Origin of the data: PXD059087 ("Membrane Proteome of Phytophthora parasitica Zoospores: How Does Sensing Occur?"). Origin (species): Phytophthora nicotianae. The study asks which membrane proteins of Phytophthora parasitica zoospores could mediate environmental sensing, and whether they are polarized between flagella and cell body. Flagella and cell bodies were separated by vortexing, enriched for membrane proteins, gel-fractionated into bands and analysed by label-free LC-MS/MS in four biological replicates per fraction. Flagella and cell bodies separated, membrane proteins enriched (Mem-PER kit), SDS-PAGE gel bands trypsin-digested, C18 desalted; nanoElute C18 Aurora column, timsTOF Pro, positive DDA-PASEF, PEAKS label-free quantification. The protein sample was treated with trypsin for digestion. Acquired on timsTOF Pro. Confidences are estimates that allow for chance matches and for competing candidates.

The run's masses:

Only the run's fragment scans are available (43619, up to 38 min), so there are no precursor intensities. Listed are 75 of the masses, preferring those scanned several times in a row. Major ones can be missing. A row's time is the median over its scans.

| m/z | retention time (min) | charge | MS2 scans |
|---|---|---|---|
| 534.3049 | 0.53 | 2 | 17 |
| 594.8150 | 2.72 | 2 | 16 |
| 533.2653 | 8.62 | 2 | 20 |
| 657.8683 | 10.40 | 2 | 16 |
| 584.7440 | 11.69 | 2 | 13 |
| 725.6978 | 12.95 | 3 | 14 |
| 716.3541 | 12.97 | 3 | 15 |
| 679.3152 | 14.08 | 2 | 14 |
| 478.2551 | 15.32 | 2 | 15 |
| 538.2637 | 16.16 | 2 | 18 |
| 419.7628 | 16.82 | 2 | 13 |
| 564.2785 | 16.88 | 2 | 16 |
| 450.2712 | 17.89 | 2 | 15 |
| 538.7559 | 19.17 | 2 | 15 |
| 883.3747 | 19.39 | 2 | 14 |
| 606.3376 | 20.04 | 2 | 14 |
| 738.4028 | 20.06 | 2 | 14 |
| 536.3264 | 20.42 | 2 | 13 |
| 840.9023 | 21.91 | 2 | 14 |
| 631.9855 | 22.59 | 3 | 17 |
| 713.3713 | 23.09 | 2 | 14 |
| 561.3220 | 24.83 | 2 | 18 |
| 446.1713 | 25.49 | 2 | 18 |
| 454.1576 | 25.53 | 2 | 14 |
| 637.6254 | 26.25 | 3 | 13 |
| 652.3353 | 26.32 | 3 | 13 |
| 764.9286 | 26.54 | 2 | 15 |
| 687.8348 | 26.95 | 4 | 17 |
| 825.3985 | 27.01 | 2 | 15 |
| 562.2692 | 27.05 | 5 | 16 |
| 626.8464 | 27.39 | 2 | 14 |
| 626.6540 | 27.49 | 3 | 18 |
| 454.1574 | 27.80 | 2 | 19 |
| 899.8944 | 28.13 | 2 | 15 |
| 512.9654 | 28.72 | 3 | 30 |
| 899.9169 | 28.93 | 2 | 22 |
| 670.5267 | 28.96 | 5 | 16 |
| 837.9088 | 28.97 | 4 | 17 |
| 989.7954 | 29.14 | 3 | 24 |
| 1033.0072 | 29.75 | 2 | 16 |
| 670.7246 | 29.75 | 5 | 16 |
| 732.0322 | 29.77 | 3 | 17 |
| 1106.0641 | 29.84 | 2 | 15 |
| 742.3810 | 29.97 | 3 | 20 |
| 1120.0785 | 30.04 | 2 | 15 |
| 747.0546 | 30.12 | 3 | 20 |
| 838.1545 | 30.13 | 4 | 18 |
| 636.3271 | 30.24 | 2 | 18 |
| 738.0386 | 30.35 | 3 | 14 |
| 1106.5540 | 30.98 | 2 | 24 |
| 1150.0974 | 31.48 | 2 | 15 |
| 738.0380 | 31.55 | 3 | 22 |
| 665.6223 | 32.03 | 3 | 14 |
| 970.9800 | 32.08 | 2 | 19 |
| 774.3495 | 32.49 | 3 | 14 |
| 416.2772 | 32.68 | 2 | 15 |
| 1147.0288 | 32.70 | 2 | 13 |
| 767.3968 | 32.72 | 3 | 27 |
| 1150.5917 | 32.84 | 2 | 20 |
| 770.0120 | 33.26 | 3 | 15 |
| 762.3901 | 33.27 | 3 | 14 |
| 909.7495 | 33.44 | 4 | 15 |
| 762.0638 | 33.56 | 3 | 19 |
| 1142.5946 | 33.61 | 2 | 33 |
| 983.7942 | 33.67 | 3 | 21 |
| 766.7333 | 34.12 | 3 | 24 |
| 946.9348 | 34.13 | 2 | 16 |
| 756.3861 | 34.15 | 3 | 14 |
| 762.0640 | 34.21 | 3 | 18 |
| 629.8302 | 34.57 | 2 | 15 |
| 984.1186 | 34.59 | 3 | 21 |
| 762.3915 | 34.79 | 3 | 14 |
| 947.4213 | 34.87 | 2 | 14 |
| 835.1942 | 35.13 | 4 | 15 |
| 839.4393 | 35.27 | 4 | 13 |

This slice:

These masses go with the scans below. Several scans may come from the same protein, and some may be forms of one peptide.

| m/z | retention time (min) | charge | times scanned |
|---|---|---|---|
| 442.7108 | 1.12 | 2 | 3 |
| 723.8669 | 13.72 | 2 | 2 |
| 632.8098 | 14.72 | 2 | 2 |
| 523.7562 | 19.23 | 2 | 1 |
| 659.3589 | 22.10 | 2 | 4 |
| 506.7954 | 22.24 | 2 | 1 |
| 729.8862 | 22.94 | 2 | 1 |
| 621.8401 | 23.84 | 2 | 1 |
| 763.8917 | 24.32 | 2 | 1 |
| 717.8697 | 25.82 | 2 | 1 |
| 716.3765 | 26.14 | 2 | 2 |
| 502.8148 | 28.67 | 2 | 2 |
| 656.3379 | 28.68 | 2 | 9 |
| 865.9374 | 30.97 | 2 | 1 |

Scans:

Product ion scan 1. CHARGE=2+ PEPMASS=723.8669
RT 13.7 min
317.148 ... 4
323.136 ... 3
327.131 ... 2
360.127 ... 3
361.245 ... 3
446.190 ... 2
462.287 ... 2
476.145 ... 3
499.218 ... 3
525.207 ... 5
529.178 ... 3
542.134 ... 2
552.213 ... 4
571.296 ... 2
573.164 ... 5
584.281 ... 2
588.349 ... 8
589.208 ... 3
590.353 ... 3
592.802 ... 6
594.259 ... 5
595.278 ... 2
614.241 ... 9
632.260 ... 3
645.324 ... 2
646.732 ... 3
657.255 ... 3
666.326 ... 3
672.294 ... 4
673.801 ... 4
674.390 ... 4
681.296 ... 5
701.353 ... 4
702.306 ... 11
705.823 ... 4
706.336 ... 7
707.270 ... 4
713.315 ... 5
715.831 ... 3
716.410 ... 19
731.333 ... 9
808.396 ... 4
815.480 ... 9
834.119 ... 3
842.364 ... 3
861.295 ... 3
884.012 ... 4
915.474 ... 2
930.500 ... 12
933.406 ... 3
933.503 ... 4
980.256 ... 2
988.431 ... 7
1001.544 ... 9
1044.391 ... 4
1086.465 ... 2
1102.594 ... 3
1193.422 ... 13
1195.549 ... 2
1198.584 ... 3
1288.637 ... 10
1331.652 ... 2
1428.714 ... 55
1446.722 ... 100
Match: GTGETADVQQTIAR (confident)
Source protein: Tubby C-terminal domain-containing protein (AM587_10000991, W2K1Z3)
Identified fragments:
327.131	b4-H2O
446.190	b5
499.218	b6-H2O
588.349	y5
614.241	b7-H2O
632.260	b7
713.315	b8-H2O
716.410	y6
731.333	b8
815.480	y7
842.364	b9-NH3
930.500	y8
1001.544	y9
1102.594	y10
1446.722	precursor

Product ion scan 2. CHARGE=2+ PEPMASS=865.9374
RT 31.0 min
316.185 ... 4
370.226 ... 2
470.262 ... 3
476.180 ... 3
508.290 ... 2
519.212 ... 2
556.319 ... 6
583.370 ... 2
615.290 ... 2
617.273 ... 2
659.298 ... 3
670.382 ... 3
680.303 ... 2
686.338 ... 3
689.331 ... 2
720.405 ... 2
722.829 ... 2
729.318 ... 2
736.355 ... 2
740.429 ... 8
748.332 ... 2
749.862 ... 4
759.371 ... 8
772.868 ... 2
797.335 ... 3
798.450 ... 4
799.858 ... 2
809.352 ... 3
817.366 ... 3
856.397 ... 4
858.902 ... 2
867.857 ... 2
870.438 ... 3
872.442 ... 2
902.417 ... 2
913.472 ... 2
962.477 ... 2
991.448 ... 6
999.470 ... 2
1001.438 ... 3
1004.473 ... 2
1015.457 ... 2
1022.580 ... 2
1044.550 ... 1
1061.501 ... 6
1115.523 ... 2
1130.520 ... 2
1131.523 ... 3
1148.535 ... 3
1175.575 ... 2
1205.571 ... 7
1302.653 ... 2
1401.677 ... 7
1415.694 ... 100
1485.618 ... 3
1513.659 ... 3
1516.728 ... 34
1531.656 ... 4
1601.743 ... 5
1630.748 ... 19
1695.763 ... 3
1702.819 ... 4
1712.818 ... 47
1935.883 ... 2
Match: TLTPIGSGADFDPNGLR (confident)
Source protein: PLAC8 family protein (AM587_10011459, W2I7Y2)
Identified fragments:
316.185	b3
556.319	y5
670.382	b7
749.862	y15-H2O^2
798.450	b9
913.472	b10
1004.473	y9
1061.501	y10
1130.520	y11-H2O
1131.523	y11-NH3
1148.535	y11
1175.575	b12
1205.571	y12
1415.694	y14
1516.728	y15

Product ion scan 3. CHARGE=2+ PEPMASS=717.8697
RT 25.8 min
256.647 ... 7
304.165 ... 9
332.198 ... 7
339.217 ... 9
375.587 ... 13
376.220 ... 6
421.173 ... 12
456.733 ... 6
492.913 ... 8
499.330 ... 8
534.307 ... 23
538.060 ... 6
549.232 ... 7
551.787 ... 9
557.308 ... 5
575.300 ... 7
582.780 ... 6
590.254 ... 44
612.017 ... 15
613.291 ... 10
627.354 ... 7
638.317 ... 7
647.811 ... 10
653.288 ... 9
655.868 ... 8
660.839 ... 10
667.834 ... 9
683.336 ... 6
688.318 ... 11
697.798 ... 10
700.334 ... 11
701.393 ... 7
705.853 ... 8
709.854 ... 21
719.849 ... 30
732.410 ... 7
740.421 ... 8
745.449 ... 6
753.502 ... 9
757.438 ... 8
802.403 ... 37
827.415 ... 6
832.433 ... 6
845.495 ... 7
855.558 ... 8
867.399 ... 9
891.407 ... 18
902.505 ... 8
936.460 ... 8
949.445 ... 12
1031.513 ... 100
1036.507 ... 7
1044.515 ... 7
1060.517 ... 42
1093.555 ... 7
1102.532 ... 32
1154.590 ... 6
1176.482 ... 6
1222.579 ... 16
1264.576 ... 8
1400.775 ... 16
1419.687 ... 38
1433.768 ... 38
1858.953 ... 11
Match: VLYEQLVGNDER (fairly confident)
Source protein: Coiled-coil domain-containing protein 40 (L915_04004, W2HDN9)
Identified fragments:
304.165	y2
376.220	b3
456.733	y8-H2O^2
590.254	y5
802.403	y7
902.505	b8
1222.579	y10

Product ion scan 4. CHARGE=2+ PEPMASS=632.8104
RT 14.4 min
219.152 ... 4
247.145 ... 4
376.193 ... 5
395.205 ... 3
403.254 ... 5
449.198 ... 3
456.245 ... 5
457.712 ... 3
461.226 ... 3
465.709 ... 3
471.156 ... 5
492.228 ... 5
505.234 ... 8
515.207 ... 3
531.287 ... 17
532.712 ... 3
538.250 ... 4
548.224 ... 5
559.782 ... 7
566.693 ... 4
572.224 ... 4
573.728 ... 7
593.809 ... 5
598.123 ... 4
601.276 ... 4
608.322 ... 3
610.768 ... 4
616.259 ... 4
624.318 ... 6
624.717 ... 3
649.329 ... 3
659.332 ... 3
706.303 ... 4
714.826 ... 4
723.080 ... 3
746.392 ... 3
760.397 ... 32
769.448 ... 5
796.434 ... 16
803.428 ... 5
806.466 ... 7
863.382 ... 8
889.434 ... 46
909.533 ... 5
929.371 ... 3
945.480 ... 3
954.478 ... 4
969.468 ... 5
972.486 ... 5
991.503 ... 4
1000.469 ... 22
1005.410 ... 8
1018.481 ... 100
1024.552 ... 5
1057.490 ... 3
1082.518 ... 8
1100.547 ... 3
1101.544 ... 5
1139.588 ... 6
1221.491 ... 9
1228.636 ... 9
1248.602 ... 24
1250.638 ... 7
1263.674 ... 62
Match: FVEEQTENLR (confident)
Source protein: Coiled-coil domain-containing protein 40 (L915_04004, W2HDN9)
Identified fragments:
219.152	a2
247.145	b2
376.193	b3
505.234	b4
531.287	y4
616.259	b5-NH3
760.397	y6
863.382	b7
889.434	y7
1000.469	y8-H2O
1018.481	y8

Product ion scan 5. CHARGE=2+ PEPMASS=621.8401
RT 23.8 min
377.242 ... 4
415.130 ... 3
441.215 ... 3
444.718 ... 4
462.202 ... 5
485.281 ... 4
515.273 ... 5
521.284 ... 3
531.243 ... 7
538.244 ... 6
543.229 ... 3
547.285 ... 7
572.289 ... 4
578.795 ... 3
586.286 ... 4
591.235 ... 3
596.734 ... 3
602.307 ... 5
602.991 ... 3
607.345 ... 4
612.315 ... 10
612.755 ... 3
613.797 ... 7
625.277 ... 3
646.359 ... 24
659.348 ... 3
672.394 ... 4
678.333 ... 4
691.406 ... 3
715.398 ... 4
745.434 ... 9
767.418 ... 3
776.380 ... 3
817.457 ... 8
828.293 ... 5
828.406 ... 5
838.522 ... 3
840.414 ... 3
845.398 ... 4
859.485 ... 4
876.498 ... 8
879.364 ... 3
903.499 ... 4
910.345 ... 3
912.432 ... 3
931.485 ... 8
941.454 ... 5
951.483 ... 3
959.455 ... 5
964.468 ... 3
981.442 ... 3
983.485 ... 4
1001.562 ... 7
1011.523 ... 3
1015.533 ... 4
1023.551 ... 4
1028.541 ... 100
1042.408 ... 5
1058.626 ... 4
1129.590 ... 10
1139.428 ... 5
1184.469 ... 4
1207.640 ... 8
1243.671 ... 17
Match: ITPDAVVDVGTR (confident)
Source protein: Tubby C-terminal domain-containing protein (AM587_10000991, W2K1Z3)
Identified fragments:
547.285	y5
646.359	y6
745.434	y7
931.485	y9
1011.523	y10-NH3
1028.541	y10
1129.590	y11

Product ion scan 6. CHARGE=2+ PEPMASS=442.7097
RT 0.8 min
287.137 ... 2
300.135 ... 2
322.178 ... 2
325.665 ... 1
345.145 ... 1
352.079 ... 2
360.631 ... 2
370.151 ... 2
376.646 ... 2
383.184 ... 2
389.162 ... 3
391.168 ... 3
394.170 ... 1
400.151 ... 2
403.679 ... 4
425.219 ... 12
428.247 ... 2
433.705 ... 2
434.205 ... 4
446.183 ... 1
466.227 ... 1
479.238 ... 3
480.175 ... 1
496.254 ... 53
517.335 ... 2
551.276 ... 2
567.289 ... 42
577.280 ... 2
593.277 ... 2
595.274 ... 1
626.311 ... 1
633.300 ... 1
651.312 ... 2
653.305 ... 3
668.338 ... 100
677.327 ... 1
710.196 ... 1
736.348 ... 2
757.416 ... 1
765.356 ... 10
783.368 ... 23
Match: no peptide assigned

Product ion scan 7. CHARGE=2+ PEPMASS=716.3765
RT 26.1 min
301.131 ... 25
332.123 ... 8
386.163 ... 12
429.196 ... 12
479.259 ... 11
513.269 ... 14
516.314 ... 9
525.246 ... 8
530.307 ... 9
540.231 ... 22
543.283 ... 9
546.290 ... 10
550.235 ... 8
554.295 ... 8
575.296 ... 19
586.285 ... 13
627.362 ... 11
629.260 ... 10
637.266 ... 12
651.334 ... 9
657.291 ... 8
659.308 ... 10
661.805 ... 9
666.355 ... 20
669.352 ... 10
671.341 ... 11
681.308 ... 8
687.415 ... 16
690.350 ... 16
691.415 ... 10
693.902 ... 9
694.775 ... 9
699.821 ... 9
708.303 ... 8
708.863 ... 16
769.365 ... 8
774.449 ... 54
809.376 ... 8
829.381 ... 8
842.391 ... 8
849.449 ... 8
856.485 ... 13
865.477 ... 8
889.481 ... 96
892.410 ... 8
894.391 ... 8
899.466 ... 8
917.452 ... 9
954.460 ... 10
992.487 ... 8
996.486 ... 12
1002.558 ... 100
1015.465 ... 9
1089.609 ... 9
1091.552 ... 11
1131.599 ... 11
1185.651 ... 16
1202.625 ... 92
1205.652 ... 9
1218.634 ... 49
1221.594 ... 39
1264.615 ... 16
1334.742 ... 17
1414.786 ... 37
Match: TQAELDSLNATLR (confident)
Source protein: Coiled-coil domain-containing protein 40 (L915_04004, W2HDN9)
Identified fragments:
429.196	int(AELD)
543.283	b5
687.415	y6
774.449	y7
889.481	y8
954.460	b9-H2O
1002.558	y9
1131.599	y10
1202.625	y11

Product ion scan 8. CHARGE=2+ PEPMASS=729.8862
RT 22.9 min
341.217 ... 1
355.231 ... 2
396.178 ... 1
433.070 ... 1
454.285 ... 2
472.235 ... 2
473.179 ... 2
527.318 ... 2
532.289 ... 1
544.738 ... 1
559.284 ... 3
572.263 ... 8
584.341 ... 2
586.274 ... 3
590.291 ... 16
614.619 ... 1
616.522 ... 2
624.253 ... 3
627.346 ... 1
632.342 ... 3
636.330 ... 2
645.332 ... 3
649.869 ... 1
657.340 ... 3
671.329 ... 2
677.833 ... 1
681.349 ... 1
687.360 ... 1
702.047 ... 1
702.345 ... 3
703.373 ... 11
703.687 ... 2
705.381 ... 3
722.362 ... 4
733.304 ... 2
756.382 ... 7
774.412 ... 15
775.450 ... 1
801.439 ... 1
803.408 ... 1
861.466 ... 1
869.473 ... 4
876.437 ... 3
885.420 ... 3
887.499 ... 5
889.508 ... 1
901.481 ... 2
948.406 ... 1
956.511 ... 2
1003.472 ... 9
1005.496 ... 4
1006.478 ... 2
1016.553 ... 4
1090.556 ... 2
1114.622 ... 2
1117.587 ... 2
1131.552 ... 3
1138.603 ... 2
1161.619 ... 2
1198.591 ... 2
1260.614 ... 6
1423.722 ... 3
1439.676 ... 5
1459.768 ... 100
Match: VVEDELALSAEQR (fairly confident)
Source protein: Coiled-coil domain-containing protein 40 (L915_04004, W2HDN9)
Identified fragments:
572.263	b5
590.291	y5
671.329	y12-H2O^2
703.373	y6
756.382	b7
774.412	y7
869.473	b8
887.499	y8
956.511	b9
1016.553	y9
1131.552	y10
1260.614	y11

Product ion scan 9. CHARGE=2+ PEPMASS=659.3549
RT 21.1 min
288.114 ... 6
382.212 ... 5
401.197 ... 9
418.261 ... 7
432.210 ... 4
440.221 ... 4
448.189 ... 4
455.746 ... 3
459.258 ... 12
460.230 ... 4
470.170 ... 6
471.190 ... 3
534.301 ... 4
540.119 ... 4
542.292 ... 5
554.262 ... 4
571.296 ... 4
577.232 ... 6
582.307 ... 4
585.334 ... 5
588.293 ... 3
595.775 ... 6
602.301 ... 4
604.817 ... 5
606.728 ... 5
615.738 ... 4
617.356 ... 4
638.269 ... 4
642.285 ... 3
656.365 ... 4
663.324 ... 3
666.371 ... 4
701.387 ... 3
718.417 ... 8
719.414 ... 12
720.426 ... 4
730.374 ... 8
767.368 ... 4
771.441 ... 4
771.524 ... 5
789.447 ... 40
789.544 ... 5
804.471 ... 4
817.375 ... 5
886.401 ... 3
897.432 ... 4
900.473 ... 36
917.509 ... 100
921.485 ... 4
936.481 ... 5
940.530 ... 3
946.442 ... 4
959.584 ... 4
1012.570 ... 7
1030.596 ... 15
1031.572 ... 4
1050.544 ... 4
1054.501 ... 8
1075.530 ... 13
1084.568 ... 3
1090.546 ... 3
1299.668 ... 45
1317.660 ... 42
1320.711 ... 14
Match: DTALQATQAAISK (confident)
Source protein: Coiled-coil domain-containing protein 40 (L915_04004, W2HDN9)
Identified fragments:
288.114	b3
401.197	b4
418.261	y4
459.258	y9^2
617.356	y6
701.387	y7-NH3
718.417	y7
771.441	y8-H2O
789.447	y8
900.473	y9-NH3
917.509	y9
1012.570	y10-H2O
1030.596	y10
1084.568	b11

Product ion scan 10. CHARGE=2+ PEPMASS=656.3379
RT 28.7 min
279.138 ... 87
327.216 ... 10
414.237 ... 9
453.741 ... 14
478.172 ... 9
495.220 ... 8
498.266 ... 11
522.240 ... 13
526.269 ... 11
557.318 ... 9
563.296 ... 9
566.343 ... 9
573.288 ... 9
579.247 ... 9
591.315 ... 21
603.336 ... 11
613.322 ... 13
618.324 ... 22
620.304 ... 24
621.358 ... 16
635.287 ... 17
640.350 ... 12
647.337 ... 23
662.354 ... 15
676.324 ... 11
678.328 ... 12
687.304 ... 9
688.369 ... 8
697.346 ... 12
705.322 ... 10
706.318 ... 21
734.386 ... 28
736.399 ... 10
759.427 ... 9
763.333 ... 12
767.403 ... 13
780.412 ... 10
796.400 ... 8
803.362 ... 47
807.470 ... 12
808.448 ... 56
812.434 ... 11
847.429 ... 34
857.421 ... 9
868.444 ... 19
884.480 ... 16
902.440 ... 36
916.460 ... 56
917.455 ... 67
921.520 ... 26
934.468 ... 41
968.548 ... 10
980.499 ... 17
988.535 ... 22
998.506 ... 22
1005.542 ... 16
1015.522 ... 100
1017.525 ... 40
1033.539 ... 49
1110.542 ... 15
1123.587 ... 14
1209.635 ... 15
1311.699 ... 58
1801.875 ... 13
Match: unknown

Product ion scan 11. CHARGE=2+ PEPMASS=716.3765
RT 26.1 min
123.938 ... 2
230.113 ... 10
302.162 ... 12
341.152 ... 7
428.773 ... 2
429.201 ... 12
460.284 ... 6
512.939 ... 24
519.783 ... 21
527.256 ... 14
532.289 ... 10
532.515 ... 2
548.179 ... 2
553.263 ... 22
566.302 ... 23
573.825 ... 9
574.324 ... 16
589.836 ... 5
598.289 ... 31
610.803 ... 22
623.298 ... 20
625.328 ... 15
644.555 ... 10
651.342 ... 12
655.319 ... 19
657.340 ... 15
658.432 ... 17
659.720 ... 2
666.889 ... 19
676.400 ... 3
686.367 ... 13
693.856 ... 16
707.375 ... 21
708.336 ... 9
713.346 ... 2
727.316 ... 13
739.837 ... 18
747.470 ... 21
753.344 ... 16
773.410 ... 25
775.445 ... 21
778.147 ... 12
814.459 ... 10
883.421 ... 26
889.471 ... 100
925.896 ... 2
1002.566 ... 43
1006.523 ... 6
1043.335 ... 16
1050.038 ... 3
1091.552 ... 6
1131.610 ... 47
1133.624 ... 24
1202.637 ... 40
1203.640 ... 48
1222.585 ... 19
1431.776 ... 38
The same precursor as scan 7 and at about the same time. The peaks in common include that scan's y8, y9, y10 and y11.
Match: TQAELDSLNATLR (confident)
Source protein: Coiled-coil domain-containing protein 40 (L915_04004, W2HDN9)
Identified fragments:
230.113	b2
460.284	y4
566.302	y10^2
574.324	y5
657.340	y12-NH3^2
707.375	precursor-H2O^2
727.316	b7-H2O
889.471	y8
1002.566	y9
1131.610	y10
1202.637	y11
1203.640	y11 M+1

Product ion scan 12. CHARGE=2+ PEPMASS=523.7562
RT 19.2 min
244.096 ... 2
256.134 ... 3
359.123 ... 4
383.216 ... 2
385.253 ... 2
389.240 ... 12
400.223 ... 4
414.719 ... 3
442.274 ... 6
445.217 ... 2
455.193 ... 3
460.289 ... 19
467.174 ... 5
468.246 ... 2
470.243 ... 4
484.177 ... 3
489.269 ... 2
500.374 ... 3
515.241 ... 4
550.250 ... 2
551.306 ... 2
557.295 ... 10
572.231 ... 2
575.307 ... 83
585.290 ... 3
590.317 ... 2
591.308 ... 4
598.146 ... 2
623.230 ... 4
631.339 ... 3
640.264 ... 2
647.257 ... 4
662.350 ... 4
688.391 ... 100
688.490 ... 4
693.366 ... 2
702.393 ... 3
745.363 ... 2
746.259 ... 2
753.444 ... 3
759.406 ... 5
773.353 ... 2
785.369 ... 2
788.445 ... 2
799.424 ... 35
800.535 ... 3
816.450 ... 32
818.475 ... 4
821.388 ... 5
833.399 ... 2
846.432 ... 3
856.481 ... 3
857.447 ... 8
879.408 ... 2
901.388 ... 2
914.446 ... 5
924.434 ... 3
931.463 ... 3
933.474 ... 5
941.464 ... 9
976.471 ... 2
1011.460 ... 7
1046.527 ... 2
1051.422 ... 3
Match: DDQLDALEK (confident)
Source protein: SAYSvFN domain-containing protein (L917_13865, W2KQX9)
Identified fragments:
244.096	int(DQ)
359.123	b3
389.240	y3
442.274	y4-H2O
515.241	precursor-NH3^2
557.295	y5-H2O
575.307	y5
640.264	b6-H2O
688.391	y6
799.424	y7-NH3
816.450	y7
914.446	y8-NH3
931.463	y8

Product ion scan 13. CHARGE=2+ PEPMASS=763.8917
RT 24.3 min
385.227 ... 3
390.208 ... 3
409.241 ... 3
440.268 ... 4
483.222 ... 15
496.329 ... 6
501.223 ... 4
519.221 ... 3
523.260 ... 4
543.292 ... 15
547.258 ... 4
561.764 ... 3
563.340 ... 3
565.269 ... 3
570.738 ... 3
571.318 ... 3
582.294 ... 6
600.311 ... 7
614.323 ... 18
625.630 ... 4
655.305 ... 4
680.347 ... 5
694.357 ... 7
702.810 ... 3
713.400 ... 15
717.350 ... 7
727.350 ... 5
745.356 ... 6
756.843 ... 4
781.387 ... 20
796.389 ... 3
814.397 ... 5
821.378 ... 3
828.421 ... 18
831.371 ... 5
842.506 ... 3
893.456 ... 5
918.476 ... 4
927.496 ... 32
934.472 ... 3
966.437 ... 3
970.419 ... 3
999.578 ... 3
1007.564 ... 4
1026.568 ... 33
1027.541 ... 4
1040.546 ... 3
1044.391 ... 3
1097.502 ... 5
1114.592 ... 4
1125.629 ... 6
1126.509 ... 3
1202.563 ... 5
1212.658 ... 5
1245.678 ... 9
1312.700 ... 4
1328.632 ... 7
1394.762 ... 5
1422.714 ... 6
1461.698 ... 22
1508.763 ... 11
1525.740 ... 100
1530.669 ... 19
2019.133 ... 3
Match: EGQSVVVDVAPGVDR (confident)
Source protein: Tubby C-terminal domain-containing protein (AM587_10000991, W2K1Z3)
Identified fragments:
483.222	b5-H2O
501.223	b5
543.292	y5
582.294	b6-H2O
614.323	y6
713.400	y7
796.389	b8-H2O
814.397	b8
828.421	y8
927.496	y9
1026.568	y10
1125.629	y11
1212.658	y12

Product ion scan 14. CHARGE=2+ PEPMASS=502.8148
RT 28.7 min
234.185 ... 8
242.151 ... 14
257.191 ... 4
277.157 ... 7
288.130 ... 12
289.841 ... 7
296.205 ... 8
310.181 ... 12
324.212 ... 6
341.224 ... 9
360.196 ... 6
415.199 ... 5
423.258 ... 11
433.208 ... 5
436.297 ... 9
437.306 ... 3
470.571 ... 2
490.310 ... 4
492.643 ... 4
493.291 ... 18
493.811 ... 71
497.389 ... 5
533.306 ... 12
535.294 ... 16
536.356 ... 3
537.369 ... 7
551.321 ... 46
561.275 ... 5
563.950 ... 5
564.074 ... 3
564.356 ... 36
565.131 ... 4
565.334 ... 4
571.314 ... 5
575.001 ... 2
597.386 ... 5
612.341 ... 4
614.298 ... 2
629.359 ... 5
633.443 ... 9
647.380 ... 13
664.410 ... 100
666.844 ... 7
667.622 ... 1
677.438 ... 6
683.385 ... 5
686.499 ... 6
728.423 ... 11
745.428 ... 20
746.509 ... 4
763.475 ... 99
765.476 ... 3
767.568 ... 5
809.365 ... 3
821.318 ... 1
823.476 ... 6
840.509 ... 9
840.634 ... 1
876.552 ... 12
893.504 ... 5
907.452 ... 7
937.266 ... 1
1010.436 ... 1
Match: QLVLQLYK (confident)
Source protein: SAYSvFN domain-containing protein (L917_13865, W2KQX9)
Identified fragments:
242.151	b2
277.157	int(LY)
310.181	y2
341.224	b3
423.258	y3
436.297	b4-H2O
493.811	precursor-H2O^2
551.321	y4
564.356	b5-H2O
565.334	b5-NH3
647.380	y5-NH3
664.410	y5
677.438	b6-H2O
763.475	y6
840.509	b7-H2O
876.552	y7

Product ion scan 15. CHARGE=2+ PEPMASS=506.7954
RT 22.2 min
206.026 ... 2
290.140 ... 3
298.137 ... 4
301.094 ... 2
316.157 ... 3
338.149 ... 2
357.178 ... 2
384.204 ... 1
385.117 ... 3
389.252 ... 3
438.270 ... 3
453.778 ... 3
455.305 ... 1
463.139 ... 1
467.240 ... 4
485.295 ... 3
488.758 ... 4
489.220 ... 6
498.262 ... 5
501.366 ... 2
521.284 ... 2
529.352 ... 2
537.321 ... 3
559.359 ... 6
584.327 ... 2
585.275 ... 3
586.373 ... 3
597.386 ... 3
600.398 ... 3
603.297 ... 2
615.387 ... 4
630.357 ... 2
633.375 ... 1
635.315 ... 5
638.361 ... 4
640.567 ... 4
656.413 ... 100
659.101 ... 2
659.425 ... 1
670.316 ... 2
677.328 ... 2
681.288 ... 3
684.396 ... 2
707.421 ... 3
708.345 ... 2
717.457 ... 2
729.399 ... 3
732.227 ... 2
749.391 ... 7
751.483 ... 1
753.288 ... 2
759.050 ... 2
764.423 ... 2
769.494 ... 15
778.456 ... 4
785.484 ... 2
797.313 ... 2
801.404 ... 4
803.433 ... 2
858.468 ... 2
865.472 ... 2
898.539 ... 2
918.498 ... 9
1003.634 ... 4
Match: NELPVATLR (confident)
Source protein: Tubby C-terminal domain-containing protein (AM587_10000991, W2K1Z3)
Identified fragments:
357.178	b3
389.252	y3
559.359	y5
656.413	y6
751.483	y7-H2O
769.494	y7
898.539	y8

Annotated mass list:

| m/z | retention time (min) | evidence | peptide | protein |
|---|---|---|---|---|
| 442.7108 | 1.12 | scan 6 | unknown | - |
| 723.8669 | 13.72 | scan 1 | GTGETADVQQTIAR | Tubby C-terminal domain-containing protein (W2K1Z3) |
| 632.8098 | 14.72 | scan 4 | FVEEQTENLR | Coiled-coil domain-containing protein 40 (W2HDN9) |
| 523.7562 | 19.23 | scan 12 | DDQLDALEK | SAYSvFN domain-containing protein (W2KQX9) |
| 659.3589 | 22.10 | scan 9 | DTALQATQAAISK | Coiled-coil domain-containing protein 40 (W2HDN9) |
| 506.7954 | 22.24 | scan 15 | NELPVATLR | Tubby C-terminal domain-containing protein (W2K1Z3) |
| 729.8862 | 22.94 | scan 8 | VVEDELALSAEQR | Coiled-coil domain-containing protein 40 (W2HDN9) |
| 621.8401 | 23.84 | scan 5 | ITPDAVVDVGTR | Tubby C-terminal domain-containing protein (W2K1Z3) |
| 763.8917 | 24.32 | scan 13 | EGQSVVVDVAPGVDR | Tubby C-terminal domain-containing protein (W2K1Z3) |
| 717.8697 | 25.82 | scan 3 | VLYEQLVGNDER | Coiled-coil domain-containing protein 40 (W2HDN9) |
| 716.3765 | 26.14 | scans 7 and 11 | TQAELDSLNATLR | Coiled-coil domain-containing protein 40 (W2HDN9) |
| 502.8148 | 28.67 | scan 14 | QLVLQLYK | SAYSvFN domain-containing protein (W2KQX9) |
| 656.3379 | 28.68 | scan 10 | unknown | - |
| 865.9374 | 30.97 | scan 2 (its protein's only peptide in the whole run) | TLTPIGSGADFDPNGLR | PLAC8 family protein (W2I7Y2) (rests on one peptide) |

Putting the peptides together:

- Scans 1, 5, 13 and 15: 4 peptides of Tubby C-terminal domain-containing protein (AM587_10000991, W2K1Z3). These scans cover residues 37-48, 72-80, 148-161 and 173-187 of its 209 residues.
- Scans 3, 4, 7, 8, 9 and 11: 5 peptides of Coiled-coil domain-containing protein 40 (L915_04004, W2HDN9). These scans cover residues 88-99, 184-196, 304-329 and 358-367 of its 932 residues.
- Scans 12 and 14: 2 peptides of SAYSvFN domain-containing protein (L917_13865, W2KQX9). These scans cover residues 54-62 and 79-86 of its 381 residues.